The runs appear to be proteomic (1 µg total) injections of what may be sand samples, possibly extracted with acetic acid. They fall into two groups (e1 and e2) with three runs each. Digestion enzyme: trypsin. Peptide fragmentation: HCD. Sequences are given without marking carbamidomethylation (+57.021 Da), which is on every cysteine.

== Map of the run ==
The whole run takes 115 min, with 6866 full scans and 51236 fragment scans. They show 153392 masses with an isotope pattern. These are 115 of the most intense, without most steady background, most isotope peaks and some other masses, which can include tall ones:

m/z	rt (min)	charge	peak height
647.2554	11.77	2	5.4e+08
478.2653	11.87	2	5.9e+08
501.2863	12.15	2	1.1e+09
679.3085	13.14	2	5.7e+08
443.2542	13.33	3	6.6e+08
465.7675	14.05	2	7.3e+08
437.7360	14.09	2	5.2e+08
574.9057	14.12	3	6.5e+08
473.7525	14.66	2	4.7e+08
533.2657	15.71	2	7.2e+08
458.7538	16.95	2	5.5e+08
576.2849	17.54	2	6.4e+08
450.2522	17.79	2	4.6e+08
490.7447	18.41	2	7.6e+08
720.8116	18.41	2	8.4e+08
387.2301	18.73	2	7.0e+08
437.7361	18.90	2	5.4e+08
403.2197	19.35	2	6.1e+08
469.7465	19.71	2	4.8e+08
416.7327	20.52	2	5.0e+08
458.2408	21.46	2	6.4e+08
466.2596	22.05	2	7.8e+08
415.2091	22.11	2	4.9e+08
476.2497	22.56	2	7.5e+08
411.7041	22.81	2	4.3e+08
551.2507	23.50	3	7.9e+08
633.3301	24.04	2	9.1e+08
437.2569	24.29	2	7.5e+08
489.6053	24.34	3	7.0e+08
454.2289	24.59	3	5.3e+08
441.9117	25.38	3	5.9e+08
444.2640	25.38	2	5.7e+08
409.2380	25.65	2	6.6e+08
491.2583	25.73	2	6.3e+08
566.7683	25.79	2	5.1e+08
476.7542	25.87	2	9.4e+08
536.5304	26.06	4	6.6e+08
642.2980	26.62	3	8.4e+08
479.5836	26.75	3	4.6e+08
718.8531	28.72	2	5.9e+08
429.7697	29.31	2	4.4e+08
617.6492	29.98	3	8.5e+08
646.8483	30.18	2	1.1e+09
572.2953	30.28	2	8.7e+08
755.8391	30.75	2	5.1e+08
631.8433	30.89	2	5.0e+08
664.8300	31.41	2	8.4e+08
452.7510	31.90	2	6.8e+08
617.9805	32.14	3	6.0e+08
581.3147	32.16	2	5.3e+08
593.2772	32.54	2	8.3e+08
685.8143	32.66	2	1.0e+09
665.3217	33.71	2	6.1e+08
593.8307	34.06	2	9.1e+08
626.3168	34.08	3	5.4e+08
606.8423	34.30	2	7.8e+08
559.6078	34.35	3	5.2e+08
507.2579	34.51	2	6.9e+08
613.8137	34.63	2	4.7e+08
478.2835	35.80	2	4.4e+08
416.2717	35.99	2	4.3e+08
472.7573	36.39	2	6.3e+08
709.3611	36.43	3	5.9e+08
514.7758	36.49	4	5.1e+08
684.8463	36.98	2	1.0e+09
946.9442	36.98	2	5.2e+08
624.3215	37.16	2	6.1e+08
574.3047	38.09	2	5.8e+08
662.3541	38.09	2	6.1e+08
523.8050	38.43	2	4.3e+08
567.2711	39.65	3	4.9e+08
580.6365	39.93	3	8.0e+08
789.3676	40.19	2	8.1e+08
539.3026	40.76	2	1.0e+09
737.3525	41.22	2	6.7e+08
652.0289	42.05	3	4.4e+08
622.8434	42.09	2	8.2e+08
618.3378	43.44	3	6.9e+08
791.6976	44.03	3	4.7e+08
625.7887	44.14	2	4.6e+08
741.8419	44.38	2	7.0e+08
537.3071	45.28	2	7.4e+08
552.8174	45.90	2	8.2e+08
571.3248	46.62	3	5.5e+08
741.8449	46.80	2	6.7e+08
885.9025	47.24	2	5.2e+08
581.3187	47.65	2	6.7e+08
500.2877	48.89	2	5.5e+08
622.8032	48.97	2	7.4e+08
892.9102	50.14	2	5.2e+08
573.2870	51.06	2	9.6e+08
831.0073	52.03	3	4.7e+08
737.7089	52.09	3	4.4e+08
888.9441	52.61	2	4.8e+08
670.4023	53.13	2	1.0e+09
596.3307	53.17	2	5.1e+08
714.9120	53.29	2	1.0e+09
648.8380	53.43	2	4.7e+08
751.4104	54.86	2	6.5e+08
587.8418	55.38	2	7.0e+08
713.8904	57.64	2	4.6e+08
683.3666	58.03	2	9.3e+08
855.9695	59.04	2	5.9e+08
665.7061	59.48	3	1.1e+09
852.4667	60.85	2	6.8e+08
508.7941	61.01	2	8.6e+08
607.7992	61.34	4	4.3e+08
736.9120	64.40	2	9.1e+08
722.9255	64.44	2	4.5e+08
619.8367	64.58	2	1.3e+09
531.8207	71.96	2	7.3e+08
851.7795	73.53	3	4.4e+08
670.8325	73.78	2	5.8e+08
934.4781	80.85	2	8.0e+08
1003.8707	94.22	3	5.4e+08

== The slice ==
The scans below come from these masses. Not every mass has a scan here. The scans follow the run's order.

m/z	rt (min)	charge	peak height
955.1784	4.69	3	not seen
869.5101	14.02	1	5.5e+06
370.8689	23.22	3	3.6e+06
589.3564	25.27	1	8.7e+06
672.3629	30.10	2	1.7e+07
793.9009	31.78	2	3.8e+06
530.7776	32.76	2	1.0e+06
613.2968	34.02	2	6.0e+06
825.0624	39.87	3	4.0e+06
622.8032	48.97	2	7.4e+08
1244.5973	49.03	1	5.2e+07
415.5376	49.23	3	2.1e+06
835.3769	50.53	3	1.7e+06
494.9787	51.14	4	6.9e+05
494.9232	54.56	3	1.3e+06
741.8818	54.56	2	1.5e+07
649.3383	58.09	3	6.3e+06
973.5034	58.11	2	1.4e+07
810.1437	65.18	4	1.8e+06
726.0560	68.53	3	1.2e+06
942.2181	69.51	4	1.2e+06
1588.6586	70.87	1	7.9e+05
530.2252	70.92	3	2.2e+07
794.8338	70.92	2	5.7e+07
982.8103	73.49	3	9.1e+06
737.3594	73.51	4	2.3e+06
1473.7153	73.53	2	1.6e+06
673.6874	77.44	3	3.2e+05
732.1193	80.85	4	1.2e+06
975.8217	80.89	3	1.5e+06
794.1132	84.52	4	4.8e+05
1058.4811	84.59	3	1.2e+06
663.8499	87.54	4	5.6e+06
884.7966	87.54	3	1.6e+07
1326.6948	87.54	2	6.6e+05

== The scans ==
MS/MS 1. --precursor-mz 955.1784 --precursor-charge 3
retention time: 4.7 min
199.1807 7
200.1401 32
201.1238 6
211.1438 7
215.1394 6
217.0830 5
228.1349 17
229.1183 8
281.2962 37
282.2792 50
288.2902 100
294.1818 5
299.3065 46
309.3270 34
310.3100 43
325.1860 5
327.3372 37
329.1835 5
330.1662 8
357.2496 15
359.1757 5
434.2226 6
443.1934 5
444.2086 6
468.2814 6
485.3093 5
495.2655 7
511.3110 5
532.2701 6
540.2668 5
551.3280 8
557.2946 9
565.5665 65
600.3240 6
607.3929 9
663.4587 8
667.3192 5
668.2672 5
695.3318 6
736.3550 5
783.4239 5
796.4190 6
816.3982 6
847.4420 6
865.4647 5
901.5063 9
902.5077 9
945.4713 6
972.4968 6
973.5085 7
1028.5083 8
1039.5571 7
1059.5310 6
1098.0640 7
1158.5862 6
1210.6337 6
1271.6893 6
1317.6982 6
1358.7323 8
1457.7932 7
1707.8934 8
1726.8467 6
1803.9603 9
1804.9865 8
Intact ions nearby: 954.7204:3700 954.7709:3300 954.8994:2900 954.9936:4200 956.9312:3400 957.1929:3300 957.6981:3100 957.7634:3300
Peak annotations: y3 +PLK 357.25; y4 +Q 485.31; y5 +D 600.32; y8 +STI 901.51; y16 1803.96; y16++ 902.51; y23++ 1317.70; b2 +NL 228.13; b3 +T 329.18; b4 +D 444.21; b5 +L 557.29; y4-NH3 468.28; y17-H2O++ 973.51; b5-NH3 540.27; b17-NH3++ 972.50; a2 200.14
Proposed peptide: NLTDLIDLCPHLVDDLLSTIDQPLK picked at isotope +2
Probability: 90%
Lower-ranked matches: none found

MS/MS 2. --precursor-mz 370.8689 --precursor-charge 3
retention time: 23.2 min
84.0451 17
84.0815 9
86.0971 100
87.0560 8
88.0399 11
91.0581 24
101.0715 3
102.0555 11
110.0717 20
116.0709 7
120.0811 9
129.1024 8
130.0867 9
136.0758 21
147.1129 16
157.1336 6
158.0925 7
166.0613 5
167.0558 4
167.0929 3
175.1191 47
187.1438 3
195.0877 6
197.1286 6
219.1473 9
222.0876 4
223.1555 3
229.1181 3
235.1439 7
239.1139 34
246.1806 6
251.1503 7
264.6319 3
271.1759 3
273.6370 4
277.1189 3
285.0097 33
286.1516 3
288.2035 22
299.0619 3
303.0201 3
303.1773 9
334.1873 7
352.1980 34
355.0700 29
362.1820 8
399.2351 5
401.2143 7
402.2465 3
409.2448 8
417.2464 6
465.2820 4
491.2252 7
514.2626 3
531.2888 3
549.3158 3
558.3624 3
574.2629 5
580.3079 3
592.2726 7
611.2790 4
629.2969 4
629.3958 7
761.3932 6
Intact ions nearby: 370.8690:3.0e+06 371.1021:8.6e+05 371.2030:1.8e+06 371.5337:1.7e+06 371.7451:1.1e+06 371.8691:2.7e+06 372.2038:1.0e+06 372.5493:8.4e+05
Peak annotations: y1 +R 175.12; y2 +I 288.20; y3 +E 417.25; y4 +N 531.29; b2 +TH 239.11; b3 +L 352.20; b4 +L 465.28; b5 +D 580.31; y1-NH3 158.09; y2-NH3 271.18; y3-H2O 399.24; y4-NH3 514.26; b3-H2O 334.19; HL-CO internal 223.16; LD internal 229.12; HL internal 251.15; immonium E-H2O 84.05; immonium L/I 86.10; immonium N 87.06; immonium D 88.04; immonium E 102.06; immonium H 110.07
Proposed peptide: THLLDNEIR
Probability: 99%
Lower-ranked matches: none found

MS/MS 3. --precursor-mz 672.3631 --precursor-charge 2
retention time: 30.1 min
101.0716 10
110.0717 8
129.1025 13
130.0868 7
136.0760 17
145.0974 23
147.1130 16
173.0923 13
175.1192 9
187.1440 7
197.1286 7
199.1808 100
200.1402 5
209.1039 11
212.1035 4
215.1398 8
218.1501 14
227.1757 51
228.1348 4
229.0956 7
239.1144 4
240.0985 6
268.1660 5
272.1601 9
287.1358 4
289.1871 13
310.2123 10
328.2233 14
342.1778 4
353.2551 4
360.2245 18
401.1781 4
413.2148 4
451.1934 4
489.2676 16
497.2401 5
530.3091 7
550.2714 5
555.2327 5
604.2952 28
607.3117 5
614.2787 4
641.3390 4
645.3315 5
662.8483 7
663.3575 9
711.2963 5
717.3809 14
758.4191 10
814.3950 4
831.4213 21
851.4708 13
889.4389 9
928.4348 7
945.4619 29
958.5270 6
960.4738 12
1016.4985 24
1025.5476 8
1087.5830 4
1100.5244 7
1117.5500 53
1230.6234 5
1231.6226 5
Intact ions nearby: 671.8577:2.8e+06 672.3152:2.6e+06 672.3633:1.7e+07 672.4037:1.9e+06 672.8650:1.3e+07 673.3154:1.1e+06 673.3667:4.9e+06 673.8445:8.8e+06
Peak annotations: y1 +K 147.11; y2 +A 218.15; y3 +A 289.19; y4 +A 360.22; y5 +E 489.27; y6 +D 604.30; y7 +L 717.38; y8 +N 831.42; y9 +N 945.46; y10 +A 1016.50; y11 +T 1117.55; y12 +L 1230.62; b2 +IL 227.18; b3 +T 328.22; y1-H2O 129.10; y1-NH3 130.09; y2-H2O 200.14; y3-NH3 272.16; y8-NH3 814.40; y9-NH3 928.43; y11-NH3 1100.52; y11-H2O++ 550.27; y12-NH3++ 607.31; b3-H2O 310.21; a2 199.18; prec-H2O++ 663.36; TA-CO internal 145.10; TA internal 173.09; LT-CO internal 187.14; LT-H2O internal 197.13; LT internal 215.14; NL internal 228.13; NN internal 229.10; TAN internal 287.14; NNL internal 342.18; TANN internal 401.18; ANNL internal 413.21; y12 isotope 1231.62
Proposed peptide: ILTANNLDEAAAK
Probability: 99%
Lower-ranked matches: none found

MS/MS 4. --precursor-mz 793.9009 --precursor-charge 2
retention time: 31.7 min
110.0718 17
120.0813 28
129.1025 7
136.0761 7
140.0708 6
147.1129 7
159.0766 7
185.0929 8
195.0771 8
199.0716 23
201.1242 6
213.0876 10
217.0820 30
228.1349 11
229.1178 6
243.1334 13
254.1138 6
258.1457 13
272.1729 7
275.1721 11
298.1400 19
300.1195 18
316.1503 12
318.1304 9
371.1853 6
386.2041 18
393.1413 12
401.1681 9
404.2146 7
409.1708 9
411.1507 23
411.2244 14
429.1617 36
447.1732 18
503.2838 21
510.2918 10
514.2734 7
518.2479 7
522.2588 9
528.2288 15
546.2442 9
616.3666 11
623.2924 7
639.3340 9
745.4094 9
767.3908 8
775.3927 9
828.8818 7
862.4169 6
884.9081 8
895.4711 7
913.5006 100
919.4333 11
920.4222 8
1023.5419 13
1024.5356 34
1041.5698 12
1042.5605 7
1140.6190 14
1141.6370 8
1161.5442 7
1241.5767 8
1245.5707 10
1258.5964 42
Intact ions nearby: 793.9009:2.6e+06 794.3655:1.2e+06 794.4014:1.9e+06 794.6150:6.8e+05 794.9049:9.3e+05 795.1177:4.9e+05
Peak annotations: y1 +K 147.11; y2 +Q 275.17; y3 +E 404.21; y4 +V 503.28; y5 +I 616.37; y6 +E 745.41; y8 +PA 913.50; y10 +VQ 1140.62; b3 +ETS 318.13; b4 +E 447.17; b5 +V 546.24; y1-H2O 129.10; y2-NH3 258.15; y3-H2O 386.20; y9-H2O 1023.54; y9-NH3 1024.54; b2-H2O 213.09; b3-H2O 300.12; b4-H2O 429.16; b5-H2O 528.23; a5 518.25; SE-H2O internal 199.07; EV-CO internal 201.12; SE internal 217.08; VQ internal 228.13; EV internal 229.12; EI internal 243.13; PAE internal 298.14; SEV internal 316.15; PAEI internal 411.22; PAEIV internal 510.29; PAEIVE internal 639.33
Proposed peptide: ETSEVQPAEIVEQK
Probability: 98%
Lower-ranked matches: none found

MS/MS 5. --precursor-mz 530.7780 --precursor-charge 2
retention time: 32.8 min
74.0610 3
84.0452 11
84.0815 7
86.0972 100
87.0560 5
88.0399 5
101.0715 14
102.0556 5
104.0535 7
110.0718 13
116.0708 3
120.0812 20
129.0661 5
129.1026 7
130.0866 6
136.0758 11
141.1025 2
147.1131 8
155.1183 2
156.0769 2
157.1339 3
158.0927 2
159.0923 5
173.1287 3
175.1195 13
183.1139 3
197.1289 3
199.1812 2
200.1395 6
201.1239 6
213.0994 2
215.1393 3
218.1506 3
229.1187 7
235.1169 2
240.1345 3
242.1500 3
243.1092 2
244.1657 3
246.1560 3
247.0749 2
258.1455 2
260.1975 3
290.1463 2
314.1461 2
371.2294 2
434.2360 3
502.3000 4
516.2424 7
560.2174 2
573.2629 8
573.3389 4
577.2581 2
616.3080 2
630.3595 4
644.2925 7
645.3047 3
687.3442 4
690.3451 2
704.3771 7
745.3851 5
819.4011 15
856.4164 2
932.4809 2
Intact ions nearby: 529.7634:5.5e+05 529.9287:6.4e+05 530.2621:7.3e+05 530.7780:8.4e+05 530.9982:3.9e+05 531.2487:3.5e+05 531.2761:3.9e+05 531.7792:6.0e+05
Peak annotations: y1 +K 147.11; y2 +L 260.20; y4 +NQ 502.30; y5 +A 573.34; y6 +M 704.38; y7 +D 819.40; y8 +I 932.48; b2 +GA 129.07; b3 +I 242.15; y1-H2O 129.10; y1-NH3 130.09; y3-NH3 371.23; y6-NH3 687.34; a2 101.07; ID-CO internal 201.12; ID internal 229.12; NQ internal 243.11; DM internal 247.07; ANQ internal 314.15; immonium Q-NH3 84.05; immonium K-NH3 84.08; immonium L/I 86.10; immonium N 87.06; immonium D 88.04; immonium M 104.05
Proposed peptide: GAIDMANQLK
Probability: 99%
Lower-ranked matches: none found

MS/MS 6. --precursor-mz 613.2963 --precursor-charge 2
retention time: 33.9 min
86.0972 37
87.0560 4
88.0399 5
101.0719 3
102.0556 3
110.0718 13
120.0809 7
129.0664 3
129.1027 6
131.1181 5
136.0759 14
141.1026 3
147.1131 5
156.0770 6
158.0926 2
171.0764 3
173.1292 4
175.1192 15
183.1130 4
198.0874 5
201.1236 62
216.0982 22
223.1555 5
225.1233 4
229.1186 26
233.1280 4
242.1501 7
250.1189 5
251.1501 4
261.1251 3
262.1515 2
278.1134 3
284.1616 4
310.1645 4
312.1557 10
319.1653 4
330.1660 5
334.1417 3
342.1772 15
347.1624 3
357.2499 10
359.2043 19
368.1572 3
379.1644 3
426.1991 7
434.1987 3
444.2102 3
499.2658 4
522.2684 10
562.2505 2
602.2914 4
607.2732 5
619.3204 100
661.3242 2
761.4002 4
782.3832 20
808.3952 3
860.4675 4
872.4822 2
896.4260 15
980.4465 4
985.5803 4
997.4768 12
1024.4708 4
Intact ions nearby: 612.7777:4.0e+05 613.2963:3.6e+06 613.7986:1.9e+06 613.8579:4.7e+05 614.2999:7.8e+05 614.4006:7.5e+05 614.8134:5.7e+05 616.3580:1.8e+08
Peak annotations: y1 +R 175.12; y2 +S 262.15; y3 +P 359.20; y4 +Y 522.27; y5 +P 619.32; y5++ 310.16; y6 +Y 782.38; y7 +N 896.43; y8 +T 997.48; b2 +DL 229.12; b3 +T 330.17; b4 +N 444.21; b5 +Y 607.27; y1-NH3 158.09; y3-NH3 342.18; y5-NH3 602.29; y8-NH3 980.45; b3-H2O 312.16; b4-H2O 426.20; a1 88.04; a2 201.12; TN-H2O internal 198.09; TN internal 216.10; YP-CO internal 233.13; NY-CO internal 250.12; YP internal 261.13; NY internal 278.11; TNY internal 379.16; immonium L/I 86.10; immonium N 87.06; immonium Y 136.08
Proposed peptide: DLTNYPYPSR
Probability: 99%
Lower-ranked matches: none found

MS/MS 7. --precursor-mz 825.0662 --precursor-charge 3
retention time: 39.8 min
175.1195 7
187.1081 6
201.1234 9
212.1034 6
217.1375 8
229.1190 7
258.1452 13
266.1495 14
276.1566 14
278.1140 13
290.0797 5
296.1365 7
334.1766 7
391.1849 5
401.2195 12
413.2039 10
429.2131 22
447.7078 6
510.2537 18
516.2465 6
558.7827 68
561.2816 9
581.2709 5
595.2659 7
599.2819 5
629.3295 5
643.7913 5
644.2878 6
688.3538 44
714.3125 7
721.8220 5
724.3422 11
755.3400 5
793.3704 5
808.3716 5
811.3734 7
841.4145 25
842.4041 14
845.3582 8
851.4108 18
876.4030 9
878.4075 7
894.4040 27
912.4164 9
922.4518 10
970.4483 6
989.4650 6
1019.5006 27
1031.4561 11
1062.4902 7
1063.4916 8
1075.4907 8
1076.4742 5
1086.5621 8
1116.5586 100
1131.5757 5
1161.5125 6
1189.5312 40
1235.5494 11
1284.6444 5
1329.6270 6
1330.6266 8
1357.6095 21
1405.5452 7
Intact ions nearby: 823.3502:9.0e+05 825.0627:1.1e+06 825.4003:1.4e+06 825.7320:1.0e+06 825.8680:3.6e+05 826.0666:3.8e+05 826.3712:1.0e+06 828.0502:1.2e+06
Peak annotations: y2 +EK 276.16; y3 +D 391.18; y6 +PSL 688.35; y7 +Y 851.41; y8 +A 922.45; y9 +P 1019.50; y9++ 510.25; y10 +P 1116.56; y10++ 558.78; y12 +PA 1284.64; b3 +ASH 296.14; b6 +PPA 561.28; b7 +Y 724.34; b8 +S 811.37; b9 +T 912.42; b10 +Y 1075.49; b11 +N 1189.53; b11++ 595.27; b12++ +P 643.79; b13 +A 1357.61; y2-H2O 258.15; b8-H2O 793.37; b9-H2O 894.40; b9-H2O++ 447.71; a13 1329.63; SL internal 201.12; NP internal 212.10; LD internal 229.12; PPA internal 266.15; YN internal 278.11; PSLD internal 413.20; PPAY internal 429.21; PPAYS internal 516.25; PAYPSL internal 629.33; b12++ isotope 644.29; a13 isotope 1330.63
Proposed peptide: ASHPPAYSTYNPAPPAYPSLDEK
Probability: 99%
Lower-ranked matches: none found

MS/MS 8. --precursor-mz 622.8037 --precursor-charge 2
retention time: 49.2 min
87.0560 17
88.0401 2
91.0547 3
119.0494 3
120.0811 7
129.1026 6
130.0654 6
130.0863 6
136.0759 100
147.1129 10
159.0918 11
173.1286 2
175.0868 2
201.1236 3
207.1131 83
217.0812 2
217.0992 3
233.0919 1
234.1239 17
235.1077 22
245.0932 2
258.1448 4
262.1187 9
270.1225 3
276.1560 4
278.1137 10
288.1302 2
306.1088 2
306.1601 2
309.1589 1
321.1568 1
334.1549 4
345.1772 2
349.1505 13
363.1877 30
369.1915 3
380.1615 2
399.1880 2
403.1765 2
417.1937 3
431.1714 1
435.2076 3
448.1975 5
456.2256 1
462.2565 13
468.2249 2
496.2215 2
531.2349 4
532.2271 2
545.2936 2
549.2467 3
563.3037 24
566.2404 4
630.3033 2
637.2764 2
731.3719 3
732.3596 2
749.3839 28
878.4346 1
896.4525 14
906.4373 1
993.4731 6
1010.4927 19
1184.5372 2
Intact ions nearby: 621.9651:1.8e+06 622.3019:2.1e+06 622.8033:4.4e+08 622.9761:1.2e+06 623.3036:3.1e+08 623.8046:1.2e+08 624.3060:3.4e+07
Peak annotations: y1 +K 147.11; y2 +E 276.16; y3 +S 363.19; y4 +V 462.26; y5 +T 563.30; y6 +W 749.38; y7 +F 896.45; y8 +N 1010.49; b2 +AY 235.11; b3 +N 349.15; b4 +F 496.22; y1-H2O 129.10; y1-NH3 130.09; y2-H2O 258.14; y3-H2O 345.18; y5-H2O 545.29; y6-H2O 731.37; y6-NH3 732.36; y7-H2O 878.43; y8-NH3 993.47; b2-H2O 217.10; a2 207.11; a3 321.16; a4 468.22; TV-CO internal 173.13; TV internal 201.12; SE internal 217.08; NF-CO internal 234.12; NF internal 262.12; YN internal 278.11; FW-CO internal 306.16; FW internal 334.15; NFW internal 448.20; NFWT internal 549.25; immonium N 87.06; immonium F 120.08; immonium Y 136.08; immonium W 159.09
Proposed peptide: AYNFWTVSEK
Probability: 99%
Lower-ranked matches: none found

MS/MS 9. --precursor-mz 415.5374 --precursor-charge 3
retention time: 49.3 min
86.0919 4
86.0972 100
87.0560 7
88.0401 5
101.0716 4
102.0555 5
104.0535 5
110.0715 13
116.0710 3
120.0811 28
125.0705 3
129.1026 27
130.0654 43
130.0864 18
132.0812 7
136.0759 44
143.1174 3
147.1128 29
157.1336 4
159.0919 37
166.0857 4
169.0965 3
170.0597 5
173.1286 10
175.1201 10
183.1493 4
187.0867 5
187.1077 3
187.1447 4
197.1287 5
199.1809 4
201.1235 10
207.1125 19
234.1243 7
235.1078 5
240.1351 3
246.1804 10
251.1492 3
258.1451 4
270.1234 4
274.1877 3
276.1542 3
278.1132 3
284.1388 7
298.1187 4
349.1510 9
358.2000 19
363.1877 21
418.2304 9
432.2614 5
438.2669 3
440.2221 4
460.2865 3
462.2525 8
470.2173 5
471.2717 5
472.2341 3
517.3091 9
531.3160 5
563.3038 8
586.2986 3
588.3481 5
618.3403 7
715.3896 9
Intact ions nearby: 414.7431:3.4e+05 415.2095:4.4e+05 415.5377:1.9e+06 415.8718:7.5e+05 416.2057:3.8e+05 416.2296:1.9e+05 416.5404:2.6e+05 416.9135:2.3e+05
Same neutral mass as scan 8, at another charge and at about the same time. Shared peaks include that scan's b2, b3, y1, y2, y3, y4 and y5.
Peak annotations: y1 +K 147.11; y2 +E 276.15; y3 +S 363.19; y4 +V 462.25; y5 +T 563.30; b2 +AY 235.11; b3 +N 349.15; y1-H2O 129.10; y1-NH3 130.09; y2-H2O 258.15; a2 207.11; immonium N 87.06; immonium E 102.06; immonium F 120.08; immonium Y 136.08; immonium W 159.09
Proposed peptide: AYNFWTVSEK
Probability: 99%
Lower-ranked matches: none found

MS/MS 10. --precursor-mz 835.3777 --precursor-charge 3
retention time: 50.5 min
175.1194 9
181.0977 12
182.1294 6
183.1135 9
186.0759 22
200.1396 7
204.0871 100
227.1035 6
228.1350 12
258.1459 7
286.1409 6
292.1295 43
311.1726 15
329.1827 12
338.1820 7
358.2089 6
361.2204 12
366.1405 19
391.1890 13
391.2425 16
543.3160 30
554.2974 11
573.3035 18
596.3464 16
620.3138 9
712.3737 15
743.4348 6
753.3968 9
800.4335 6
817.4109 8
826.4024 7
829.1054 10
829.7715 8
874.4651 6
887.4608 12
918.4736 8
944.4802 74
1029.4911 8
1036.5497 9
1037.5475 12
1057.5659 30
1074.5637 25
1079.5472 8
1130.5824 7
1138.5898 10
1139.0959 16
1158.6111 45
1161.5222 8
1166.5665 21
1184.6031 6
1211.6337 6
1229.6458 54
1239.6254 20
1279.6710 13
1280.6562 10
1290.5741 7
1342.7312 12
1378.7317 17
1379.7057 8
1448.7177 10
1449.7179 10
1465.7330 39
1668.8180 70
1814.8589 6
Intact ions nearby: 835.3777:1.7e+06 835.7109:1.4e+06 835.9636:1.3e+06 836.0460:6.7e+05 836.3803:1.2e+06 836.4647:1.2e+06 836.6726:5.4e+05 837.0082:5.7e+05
Peak annotations: no assignments
Proposed peptide: no reliable match
Several fragments fit a peptide of similar m/z: VGTAIATIGSNLPDVSR (2+, m/z 835.96): y1 175.12; b3 258.15; b4 329.18; y3 361.22; y5 573.30; y8 887.46; y9 944.48; y10 1057.57; y11 1158.61; y12 1229.65; y13 1342.73

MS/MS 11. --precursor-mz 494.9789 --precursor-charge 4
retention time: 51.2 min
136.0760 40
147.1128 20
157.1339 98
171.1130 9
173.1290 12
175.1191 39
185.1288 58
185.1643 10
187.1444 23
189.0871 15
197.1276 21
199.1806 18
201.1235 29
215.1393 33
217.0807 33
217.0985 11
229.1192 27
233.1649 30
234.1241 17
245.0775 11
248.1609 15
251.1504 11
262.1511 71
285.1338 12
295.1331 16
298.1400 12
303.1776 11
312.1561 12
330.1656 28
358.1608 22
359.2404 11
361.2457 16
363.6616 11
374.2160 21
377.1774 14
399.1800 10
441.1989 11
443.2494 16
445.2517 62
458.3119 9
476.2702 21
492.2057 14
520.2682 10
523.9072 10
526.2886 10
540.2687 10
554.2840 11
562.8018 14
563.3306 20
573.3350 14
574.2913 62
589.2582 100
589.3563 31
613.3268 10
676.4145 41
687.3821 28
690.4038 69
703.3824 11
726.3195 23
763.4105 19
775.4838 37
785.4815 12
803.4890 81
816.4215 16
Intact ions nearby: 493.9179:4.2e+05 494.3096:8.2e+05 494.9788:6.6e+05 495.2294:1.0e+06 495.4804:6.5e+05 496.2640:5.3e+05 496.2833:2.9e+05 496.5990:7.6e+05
Peak annotations: y1 +R 175.12; y2 +S 262.15; y3 +D 377.18; y4 +D 492.21; y5 +P 589.26; y5++ 295.13; y6 +H 726.32; y6++ 363.66; y9++ +SLL 520.27; a2 234.12; NFH internal 399.18; immonium Y 136.08
Proposed peptide: FNFHNYDSLLHPDDSR
Probability: 90%
Lower-ranked matches: none found
Likely co-fragmented peptide: ALLTIDLTK (2+, m/z 494.31): y1 147.11; b2 185.13; y2 248.16; y3 361.25; y4 476.27; y5 589.36; y6 690.40; y7 803.49

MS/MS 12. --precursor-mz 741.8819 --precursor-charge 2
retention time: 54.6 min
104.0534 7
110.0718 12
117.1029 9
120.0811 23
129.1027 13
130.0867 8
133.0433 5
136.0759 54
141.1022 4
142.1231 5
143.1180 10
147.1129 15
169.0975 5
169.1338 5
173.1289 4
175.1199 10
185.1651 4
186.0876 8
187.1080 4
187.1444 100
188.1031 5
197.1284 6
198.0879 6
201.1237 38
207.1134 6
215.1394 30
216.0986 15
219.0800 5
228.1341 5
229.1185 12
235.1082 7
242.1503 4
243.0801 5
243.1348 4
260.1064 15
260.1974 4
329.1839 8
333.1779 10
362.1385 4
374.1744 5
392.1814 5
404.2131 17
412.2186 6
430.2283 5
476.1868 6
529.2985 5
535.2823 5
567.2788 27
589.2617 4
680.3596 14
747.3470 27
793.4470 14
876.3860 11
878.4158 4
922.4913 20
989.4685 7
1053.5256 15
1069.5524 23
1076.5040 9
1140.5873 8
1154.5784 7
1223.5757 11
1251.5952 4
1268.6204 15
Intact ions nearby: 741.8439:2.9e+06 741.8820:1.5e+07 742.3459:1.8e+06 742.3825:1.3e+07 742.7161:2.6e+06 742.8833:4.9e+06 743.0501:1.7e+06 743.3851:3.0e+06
Peak annotations: y1 +K 147.11; y2 +I 260.20; y9 1154.58; b2 +QV 228.13; b3 +T 329.18; b9 1076.50; b10 +F 1223.58; y1-H2O 129.10; y1-NH3 130.09; immonium F 120.08
Proposed peptide: QVTGRFEEEFIK
Probability: 90%
Lower-ranked matches: none found

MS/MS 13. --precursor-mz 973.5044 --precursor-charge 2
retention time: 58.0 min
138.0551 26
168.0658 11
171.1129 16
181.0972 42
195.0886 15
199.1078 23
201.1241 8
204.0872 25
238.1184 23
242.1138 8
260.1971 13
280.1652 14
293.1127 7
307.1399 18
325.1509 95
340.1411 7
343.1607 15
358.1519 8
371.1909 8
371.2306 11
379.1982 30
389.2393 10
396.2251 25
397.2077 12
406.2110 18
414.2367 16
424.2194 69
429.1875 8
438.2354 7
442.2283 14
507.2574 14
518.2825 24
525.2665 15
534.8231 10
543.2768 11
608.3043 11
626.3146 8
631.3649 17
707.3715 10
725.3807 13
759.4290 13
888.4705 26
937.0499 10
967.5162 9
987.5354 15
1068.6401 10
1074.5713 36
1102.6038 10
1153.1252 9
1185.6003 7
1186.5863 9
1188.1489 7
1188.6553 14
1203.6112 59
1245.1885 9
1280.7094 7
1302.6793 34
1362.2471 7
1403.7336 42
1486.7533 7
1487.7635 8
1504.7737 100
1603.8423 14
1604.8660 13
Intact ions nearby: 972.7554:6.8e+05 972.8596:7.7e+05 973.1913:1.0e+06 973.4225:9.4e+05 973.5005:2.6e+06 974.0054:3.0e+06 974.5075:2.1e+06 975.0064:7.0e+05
Peak annotations: y2 +LK 260.20; y3 +E 389.24; y4 +E 518.28; y5 +L 631.36; y6 +Q 759.43; y7 +E 888.47; y8 +V 987.54; y9 +S 1074.57; y10 +E 1203.61; y11 +V 1302.68; y12 +T 1403.73; y13 +T 1504.77; y14 +V 1603.84; b3 +SGP 242.11; b4 +T 343.16; b5 +V 442.23; b6 +T 543.28; y3-H2O 371.23; y10-H2O 1185.60; y10-NH3 1186.59; y13-H2O 1486.75; b4-H2O 325.15; b5-H2O 424.22; b6-H2O 525.27; b7-H2O 626.31; b8-H2O 725.38; a5 414.24; PT-CO internal 171.11; PT-H2O internal 181.10; PT internal 199.11; TV internal 201.12; EQL internal 371.19; y13-H2O isotope 1487.76
Proposed peptide: SGPTVTTVESVEQLEELK
Probability: 99%
Lower-ranked matches: none found

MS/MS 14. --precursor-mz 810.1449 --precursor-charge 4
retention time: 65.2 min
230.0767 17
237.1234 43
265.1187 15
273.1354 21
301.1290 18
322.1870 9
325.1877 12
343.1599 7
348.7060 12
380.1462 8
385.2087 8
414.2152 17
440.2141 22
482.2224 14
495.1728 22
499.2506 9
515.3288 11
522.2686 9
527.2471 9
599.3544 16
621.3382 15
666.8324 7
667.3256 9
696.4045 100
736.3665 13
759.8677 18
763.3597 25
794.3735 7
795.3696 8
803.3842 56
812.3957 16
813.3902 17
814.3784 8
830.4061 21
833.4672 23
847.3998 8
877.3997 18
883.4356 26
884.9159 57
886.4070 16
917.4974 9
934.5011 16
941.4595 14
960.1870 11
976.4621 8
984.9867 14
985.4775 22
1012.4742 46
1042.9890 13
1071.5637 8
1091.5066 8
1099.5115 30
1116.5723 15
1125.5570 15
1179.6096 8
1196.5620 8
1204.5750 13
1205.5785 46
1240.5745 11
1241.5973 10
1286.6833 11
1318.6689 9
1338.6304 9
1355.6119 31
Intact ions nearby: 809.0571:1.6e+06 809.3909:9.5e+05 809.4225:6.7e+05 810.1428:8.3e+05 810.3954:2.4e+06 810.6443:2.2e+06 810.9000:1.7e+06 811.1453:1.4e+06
Peak annotations: y5 599.35; y6 +P 696.40; y6++ 348.71; y7 +H 833.47; y8 +T 934.50; y9 +H 1071.56; y11++ +CT 666.83; y12++ +W 759.87; y13++ +S 803.38; y14++ +Y 884.92; y15++ +L 941.46; y16++ +S 984.99; y18++ +ND 1099.51; y20++ +PI 1204.58; b4 385.21; b5 +N 499.25; b8 +LSM 830.41; y8-NH3 917.50; y13-H2O++ 794.37; y16-NH3++ 976.46; b5-NH3 482.22; b8-H2O 812.40; b8-NH3 813.39; b13-H2O 1338.63; DN internal 230.08; PIN internal 325.19; DNL internal 343.16; PIND internal 440.21; PINDS internal 527.25
Proposed peptide: LGVDNLSMPINDSLYSWCTHTHPPVVER
Probability: 99%
Lower-ranked matches: none found
Likely co-fragmented peptide: TYDDIEFDVAEFR (2+, m/z 810.36): b2 265.12; y2 322.19; b3 380.15; b4 495.17; y4 522.27; y5 621.34; y6 736.37; y7 883.44; y8 1012.47; y9 1125.56; y11 1355.61

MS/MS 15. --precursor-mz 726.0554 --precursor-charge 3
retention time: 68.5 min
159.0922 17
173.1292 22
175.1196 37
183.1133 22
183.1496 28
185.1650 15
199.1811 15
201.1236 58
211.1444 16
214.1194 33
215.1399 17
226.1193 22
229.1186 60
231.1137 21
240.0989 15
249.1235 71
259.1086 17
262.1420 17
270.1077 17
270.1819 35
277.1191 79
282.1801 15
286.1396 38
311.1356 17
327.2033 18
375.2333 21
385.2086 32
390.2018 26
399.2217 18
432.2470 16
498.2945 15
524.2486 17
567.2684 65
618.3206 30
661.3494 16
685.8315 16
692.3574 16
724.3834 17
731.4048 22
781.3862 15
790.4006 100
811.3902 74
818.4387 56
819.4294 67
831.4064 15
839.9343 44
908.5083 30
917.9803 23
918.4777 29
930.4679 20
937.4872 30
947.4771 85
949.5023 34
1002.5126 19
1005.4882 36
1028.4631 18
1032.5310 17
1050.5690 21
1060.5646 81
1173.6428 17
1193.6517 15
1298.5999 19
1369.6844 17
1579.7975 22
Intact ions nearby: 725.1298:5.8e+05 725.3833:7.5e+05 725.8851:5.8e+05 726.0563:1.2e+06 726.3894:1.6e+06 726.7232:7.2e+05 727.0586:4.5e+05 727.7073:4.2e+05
Peak annotations: y2 +DK 262.14; y4 +GL 432.25; y6 +TQ 661.35; y8 +GT 819.43; y13 1298.60; y16 +PLA 1579.80; y16++ 790.40; y17++ +V 839.93; y19++ +GV 917.98; b2 +LD 229.12; b4 +LG 399.22; b5 +V 498.29; y16-H2O++ 781.39; y17-NH3++ 831.41; a2 201.12; LGV internal 270.18; PLA internal 282.18; DLG internal 286.14; DLGV internal 385.21; y19++ isotope 918.48
Proposed peptide: LDLGVVPLAGTIGEGTTQGLDK + a sodium ion in place of a proton (+21.982 Da) (site open)
Probability: 40%
Lower-ranked matches: none found

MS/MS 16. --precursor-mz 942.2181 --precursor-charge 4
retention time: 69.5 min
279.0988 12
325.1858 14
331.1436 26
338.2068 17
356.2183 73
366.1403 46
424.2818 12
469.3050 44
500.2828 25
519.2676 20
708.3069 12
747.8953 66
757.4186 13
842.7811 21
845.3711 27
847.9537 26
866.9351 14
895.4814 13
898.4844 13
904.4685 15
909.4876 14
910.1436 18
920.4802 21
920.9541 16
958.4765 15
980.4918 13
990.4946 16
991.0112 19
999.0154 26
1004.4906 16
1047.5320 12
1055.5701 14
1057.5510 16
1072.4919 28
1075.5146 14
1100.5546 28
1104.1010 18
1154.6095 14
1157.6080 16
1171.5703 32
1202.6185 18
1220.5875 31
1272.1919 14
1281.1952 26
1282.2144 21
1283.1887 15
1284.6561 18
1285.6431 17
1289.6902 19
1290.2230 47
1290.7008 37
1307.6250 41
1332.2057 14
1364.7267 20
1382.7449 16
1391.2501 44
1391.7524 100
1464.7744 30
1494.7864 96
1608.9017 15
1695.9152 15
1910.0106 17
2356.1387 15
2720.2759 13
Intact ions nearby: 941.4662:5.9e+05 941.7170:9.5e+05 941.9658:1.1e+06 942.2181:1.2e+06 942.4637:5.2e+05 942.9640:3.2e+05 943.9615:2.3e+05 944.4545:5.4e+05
Peak annotations: no assignments
Proposed peptide: no confident match

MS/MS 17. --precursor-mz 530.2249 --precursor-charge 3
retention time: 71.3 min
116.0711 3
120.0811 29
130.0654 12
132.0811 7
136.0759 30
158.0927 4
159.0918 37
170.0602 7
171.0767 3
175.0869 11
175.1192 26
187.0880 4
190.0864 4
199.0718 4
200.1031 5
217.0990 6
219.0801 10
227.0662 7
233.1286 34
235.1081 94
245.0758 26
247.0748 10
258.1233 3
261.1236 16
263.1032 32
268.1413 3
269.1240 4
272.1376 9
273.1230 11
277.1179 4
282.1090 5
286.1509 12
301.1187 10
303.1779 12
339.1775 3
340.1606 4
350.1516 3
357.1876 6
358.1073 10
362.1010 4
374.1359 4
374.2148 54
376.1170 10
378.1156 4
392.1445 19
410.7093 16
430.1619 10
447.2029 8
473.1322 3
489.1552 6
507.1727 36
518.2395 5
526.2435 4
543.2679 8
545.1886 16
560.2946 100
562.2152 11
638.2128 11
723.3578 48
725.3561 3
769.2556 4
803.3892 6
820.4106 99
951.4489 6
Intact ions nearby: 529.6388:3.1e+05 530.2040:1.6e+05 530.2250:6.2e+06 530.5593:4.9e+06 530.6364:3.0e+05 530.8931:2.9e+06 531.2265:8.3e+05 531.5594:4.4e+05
Peak annotations: y1 +R 175.12; y2 +Q 303.18; y3 +A 374.21; y4 +W 560.29; y5 +Y 723.36; y6 +P 820.41; y6++ 410.71; y7 +M 951.45; b2 +DF 263.10; b3 +E 392.14; b4 +D 507.17; b5 +M 638.21; b6 +M 769.26; y1-NH3 158.09; y2-NH3 286.15; y3-NH3 357.19; y4-NH3 543.27; y4-NH3++ 272.14; y6-NH3 803.39; b3-H2O 374.14; a2 235.11; AQ internal 200.10; DM-CO internal 219.08; ED-H2O internal 227.07; PY-CO internal 233.13; ED internal 245.08; DM internal 247.07; WA internal 258.12; PY internal 261.12; FE internal 277.12; YW internal 350.15; EDM-H2O internal 358.11; EDM internal 376.12; DMM internal 378.12; PYW internal 447.20; PYWA internal 518.24; immonium F 120.08; immonium Y 136.08; immonium W 159.09
Proposed peptide: DFEDMMPYWAQR
Probability: 99%
Lower-ranked matches: none found

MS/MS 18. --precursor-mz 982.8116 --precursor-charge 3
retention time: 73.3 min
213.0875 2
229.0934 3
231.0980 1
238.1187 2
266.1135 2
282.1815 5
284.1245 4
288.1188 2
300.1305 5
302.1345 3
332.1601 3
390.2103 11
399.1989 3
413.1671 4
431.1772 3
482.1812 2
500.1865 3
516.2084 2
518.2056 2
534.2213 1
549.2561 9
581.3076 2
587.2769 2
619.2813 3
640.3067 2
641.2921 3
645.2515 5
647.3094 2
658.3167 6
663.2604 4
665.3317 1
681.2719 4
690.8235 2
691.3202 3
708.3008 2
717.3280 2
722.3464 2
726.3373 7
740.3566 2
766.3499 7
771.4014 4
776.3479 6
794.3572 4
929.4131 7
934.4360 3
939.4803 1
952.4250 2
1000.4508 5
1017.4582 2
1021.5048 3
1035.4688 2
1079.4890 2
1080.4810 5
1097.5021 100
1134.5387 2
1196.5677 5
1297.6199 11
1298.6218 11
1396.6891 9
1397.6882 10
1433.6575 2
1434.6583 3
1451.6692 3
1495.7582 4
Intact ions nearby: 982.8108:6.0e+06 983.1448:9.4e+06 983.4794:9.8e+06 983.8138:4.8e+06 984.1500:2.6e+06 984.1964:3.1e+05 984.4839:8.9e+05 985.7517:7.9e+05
Peak annotations: y3 +SQR 390.21; y5 +ND 619.28; y6 +F 766.35; y7 +Y 929.41; y8 +A 1000.45; y9 +P 1097.50; y9++ 549.26; y10 +V 1196.57; y11 +T 1297.62; y12 +V 1396.69; y13 +V 1495.76; b2 +ET 231.10; b3 +A 302.13; b4 +E 431.18; b5 +S 518.21; b6 +Y 681.27; b7 +L 794.36; b9 +GT 952.43; b14 1451.67; y9-H2O 1079.49; y9-NH3 1080.48; y11-H2O++ 640.31; b2-H2O 213.09; b3-H2O 284.12; b4-H2O 413.17; b6-H2O 663.26; b7-H2O 776.35; b10-H2O 1035.47; b11-H2O 1134.54; b14-H2O 1433.66; NN internal 229.09; AES internal 288.12; NNA internal 300.13; PAY internal 332.16; VNNA internal 399.20; PAYFND internal 708.30; y11 isotope 1298.62; y12 isotope 1397.69; b14-H2O isotope 1434.66
Proposed peptide: ETAESYLGTTVNNAVVTVPAYFNDSQR
Probability: 99%
Lower-ranked matches: none found

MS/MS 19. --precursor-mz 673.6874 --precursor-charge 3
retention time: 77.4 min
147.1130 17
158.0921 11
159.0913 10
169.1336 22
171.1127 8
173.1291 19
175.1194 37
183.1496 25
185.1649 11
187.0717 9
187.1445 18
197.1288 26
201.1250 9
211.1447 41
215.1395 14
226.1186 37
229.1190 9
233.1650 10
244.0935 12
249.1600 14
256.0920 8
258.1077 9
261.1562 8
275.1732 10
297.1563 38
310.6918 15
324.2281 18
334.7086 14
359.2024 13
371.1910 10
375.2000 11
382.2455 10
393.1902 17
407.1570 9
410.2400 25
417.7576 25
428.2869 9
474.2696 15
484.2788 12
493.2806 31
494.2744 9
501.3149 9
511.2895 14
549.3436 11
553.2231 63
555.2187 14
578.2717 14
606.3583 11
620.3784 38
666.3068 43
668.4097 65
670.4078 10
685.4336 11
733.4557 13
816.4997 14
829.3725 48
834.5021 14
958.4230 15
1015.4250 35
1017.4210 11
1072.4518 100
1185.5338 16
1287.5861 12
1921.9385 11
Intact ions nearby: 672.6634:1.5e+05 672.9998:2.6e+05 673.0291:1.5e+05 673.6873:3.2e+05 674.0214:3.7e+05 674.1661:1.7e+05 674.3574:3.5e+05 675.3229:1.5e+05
Peak annotations: y1 +R 175.12; y3 +SM 393.19; y4 +C 553.22; y5 +I 666.31; y6 +Y 829.37; y7 +E 958.42; y8 +G 1015.43; y9 +G 1072.45; y10 +I 1185.53; b2 +PL 211.14; b3 +I 324.23; b5 +PQ 549.34; b6 +A 620.38; b7 +L 733.46; b8 +T 834.50; y1-NH3 158.09; b8-H2O 816.50; a2 183.15; IG internal 171.11; GE internal 187.07; LT-CO internal 187.14; LT-H2O internal 197.13; LT internal 215.14; PQ internal 226.12; GGE internal 244.09; PQA internal 297.16; GGEY internal 407.16; IPQA internal 410.24; PQALT internal 511.29
Proposed peptide: PLIPQALTIGGEYICSMR
Probability: 99%
Lower-ranked matches: none found

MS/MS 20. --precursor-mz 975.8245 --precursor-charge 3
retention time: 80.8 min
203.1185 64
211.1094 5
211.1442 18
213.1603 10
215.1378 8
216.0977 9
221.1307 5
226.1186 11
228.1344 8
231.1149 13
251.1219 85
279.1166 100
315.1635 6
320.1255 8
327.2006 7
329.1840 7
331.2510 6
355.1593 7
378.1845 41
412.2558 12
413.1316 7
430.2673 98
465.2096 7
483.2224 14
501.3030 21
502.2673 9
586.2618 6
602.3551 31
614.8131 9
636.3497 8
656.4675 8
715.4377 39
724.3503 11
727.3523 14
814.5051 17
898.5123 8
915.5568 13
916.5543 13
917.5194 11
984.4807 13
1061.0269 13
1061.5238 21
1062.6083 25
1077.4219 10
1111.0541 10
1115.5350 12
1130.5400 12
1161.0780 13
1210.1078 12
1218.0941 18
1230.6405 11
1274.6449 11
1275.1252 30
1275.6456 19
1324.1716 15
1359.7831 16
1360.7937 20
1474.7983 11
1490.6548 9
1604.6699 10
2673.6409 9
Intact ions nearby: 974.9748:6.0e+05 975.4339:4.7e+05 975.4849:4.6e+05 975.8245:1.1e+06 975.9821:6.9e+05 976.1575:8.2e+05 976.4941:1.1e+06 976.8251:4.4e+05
Peak annotations: y4 430.27; y5 +A 501.30; y6 +T 602.36; y7 +L 715.44; y8 +V 814.51; y9 +T 915.56; y10 +F 1062.61; y13 +PSI 1359.78; y14 +D 1474.80; y19++ 1061.03; y21++ +TV 1161.08; y22++ +N 1218.09; y23++ +I 1274.64; y24++ +V 1324.17; b2 +FM 279.12; b3 +V 378.18; y4-H2O 412.26; y9-NH3 898.51; a2 251.12; VI internal 213.16; LT internal 215.14; NT internal 216.10; IN internal 228.13; MV internal 231.11; VIN internal 327.20; INT internal 329.18; y9 isotope 916.55; y19++ isotope 1061.52; y13 isotope 1360.79
Proposed peptide: FMVINTVSFDHCDPSIFTVLTAPSVK
Probability: 99%
Lower-ranked matches: none found

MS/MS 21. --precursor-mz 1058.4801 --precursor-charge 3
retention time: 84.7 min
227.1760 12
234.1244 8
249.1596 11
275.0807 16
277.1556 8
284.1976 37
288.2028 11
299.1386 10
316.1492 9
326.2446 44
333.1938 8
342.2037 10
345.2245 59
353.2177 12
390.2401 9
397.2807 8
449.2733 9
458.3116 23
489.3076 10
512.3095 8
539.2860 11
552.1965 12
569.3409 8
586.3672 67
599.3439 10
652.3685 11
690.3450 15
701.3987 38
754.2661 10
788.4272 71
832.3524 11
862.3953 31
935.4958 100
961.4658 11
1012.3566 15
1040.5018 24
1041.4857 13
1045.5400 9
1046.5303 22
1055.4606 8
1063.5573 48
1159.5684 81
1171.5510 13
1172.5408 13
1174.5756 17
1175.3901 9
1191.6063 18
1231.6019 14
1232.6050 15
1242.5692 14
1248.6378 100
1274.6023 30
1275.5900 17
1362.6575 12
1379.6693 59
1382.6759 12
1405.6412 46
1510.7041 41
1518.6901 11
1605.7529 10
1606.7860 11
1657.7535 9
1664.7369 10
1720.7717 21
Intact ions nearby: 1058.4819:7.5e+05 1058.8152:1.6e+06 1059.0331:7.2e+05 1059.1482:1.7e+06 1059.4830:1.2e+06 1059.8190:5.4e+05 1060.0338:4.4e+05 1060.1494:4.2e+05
Peak annotations: y2 +LR 288.20; y3 +G 345.22; y4 +L 458.31; y5 +Q 586.37; y6 +D 701.40; y7 +S 788.43; y8 +F 935.50; y9 +Q 1063.56; y10 +Q 1191.61; y11 +G 1248.64; y12 +M 1379.67; y12++ 690.35; y13 +M 1510.70; y14 +F 1657.75; b3 +VLL 326.24; b4 +Y 489.31; b5 +Y 652.37; b9 1040.50; b10 +M 1171.55; b11 +A 1242.57; y5-NH3 569.34; y9-H2O 1045.54; y9-NH3 1046.53; y10-NH3 1174.58; y11-NH3 1231.60; y12-NH3 1362.66; LL internal 227.18; LY-CO internal 249.16; CN internal 275.08; LY internal 277.16; LGL internal 284.20; LLY internal 390.24; y11-NH3 isotope 1232.61
Proposed peptide: VLLYYGDTDMACNFMMGQQFSDQLGLR
Probability: 99%
Lower-ranked matches: none found

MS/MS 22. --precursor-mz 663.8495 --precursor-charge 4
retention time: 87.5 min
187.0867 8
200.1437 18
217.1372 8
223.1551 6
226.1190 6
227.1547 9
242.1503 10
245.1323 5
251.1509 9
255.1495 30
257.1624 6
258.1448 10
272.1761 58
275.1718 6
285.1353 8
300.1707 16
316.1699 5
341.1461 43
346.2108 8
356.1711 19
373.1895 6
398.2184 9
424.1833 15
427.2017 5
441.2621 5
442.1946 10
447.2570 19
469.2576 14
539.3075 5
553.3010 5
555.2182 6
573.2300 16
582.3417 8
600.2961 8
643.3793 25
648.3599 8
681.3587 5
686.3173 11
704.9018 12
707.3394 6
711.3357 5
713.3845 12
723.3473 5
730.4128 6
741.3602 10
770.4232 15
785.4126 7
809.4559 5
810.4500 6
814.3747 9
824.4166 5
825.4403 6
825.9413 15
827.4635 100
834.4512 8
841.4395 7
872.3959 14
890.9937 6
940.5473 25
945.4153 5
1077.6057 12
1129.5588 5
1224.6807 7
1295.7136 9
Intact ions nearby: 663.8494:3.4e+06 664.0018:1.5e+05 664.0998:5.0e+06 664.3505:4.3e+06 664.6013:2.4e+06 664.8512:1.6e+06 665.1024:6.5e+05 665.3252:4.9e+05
Peak annotations: y2 +QK 275.17; y3 +A 346.21; y4 +T 447.26; y6 +PV 643.38; y7 +S 730.41; y8 +P 827.46; y9 +L 940.55; y10 +H 1077.61; y10++ 539.31; y11 +F 1224.68; y12 +A 1295.71; y12++ 648.36; y13++ +I 704.90; y14++ +M 770.42; y15++ +Q 834.45; y16++ +L 890.99; b2 +WL 300.17; b7 741.36; b8 +M 872.40; y2-H2O 257.16; y2-NH3 258.14; y7-NH3 713.38; y8-H2O 809.46; y15-H2O++ 825.44; y15-NH3++ 825.94; b7-H2O 723.35; a2 272.18; ML-CO internal 217.14; HL-CO internal 223.16; PAG internal 226.12; LQ internal 242.15; ML internal 245.13; HL internal 251.15; FH internal 285.14; MIA internal 316.17; PAGD internal 341.15; AFH internal 356.17; MLQ internal 373.19; FHL internal 398.22; PAGDT internal 442.19; IAFH internal 469.26; PSPVTA internal 553.30
Proposed peptide: WLPAGDTMLQMIAFHLPSPVTAQK
Probability: 99%
Lower-ranked matches: none found

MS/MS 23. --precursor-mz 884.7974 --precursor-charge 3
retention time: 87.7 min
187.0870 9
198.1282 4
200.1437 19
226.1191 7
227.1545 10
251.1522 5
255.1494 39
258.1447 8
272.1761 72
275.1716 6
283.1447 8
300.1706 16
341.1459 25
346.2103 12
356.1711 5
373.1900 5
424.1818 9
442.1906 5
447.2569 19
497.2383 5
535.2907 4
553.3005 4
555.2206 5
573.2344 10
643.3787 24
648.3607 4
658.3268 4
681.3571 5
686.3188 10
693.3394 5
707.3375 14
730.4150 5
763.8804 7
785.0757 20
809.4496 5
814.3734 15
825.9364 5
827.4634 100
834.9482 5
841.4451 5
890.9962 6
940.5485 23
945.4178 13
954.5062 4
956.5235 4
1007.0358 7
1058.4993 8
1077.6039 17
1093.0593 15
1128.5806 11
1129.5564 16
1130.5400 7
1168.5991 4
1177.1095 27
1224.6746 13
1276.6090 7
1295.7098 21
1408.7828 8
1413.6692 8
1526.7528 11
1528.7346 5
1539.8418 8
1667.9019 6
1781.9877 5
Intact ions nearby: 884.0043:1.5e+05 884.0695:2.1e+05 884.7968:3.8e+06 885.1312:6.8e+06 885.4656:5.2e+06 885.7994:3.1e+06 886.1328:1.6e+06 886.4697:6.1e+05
Same neutral mass as scan 22, at another charge and at about the same time. Shared peaks include scan 22's y7, y8, y9, y10, y11, y12, y12++ and y16++.
Peak annotations: y2 +QK 275.17; y3 +A 346.21; y4 +T 447.26; y6 +PV 643.38; y7 +S 730.42; y8 +P 827.46; y9 +L 940.55; y10 +H 1077.60; y11 +F 1224.67; y12 +A 1295.71; y12++ 648.36; y13 +I 1408.78; y14 +M 1539.84; y15 +Q 1667.90; y16++ +L 891.00; y17++ +M 956.52; y18++ +T 1007.04; y20++ +GD 1093.06; y21++ +A 1128.58; y22++ +P 1177.11; y22+++ 785.08; b2 +WL 300.17; y2-NH3 258.14; y8-H2O 809.45; y15-NH3++ 825.94; y22-NH3++ 1168.60; a2 272.18; PAG internal 226.12; HL internal 251.15; PAGD internal 341.15; AFH internal 356.17; MLQ internal 373.19; PAGDT internal 442.19; PSPVTA internal 553.30; PAGDTM internal 573.23
Proposed peptide: WLPAGDTMLQMIAFHLPSPVTAQK
Probability: 99%
Lower-ranked matches: none found

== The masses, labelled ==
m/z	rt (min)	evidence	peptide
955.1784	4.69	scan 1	NLTDLIDLCPHLVDDLLSTIDQPLK picked at isotope +2
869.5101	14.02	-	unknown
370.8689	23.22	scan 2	THLLDNEIR
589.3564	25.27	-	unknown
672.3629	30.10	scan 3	ILTANNLDEAAAK
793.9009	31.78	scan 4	ETSEVQPAEIVEQK
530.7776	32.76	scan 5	GAIDMANQLK
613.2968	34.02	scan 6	DLTNYPYPSR
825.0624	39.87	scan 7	ASHPPAYSTYNPAPPAYPSLDEK
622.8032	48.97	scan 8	AYNFWTVSEK
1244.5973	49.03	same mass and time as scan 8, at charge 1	AYNFWTVSEK
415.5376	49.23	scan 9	AYNFWTVSEK
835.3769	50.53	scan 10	unknown
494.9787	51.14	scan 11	FNFHNYDSLLHPDDSR
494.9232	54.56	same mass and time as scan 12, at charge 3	QVTGRFEEEFIK
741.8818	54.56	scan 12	QVTGRFEEEFIK
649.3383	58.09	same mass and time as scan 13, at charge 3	SGPTVTTVESVEQLEELK
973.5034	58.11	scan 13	SGPTVTTVESVEQLEELK
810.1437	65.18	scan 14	LGVDNLSMPINDSLYSWCTHTHPPVVER
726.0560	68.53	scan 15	LDLGVVPLAGTIGEGTTQGLDK plus a sodium ion in place of a proton (+21.982 Da), site not determined (only a guess)
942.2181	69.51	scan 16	unknown
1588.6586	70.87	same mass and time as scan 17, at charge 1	DFEDMMPYWAQR
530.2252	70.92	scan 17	DFEDMMPYWAQR
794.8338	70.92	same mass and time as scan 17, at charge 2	DFEDMMPYWAQR
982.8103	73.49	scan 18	ETAESYLGTTVNNAVVTVPAYFNDSQR
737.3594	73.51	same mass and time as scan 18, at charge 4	ETAESYLGTTVNNAVVTVPAYFNDSQR
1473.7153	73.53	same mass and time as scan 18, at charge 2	ETAESYLGTTVNNAVVTVPAYFNDSQR
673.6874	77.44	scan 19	PLIPQALTIGGEYICSMR
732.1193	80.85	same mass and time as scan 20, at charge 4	FMVINTVSFDHCDPSIFTVLTAPSVK
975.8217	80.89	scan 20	FMVINTVSFDHCDPSIFTVLTAPSVK
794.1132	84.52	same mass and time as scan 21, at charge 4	VLLYYGDTDMACNFMMGQQFSDQLGLR
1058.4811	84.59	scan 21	VLLYYGDTDMACNFMMGQQFSDQLGLR
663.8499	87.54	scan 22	WLPAGDTMLQMIAFHLPSPVTAQK
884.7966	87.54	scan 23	WLPAGDTMLQMIAFHLPSPVTAQK
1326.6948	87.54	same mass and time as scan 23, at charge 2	WLPAGDTMLQMIAFHLPSPVTAQK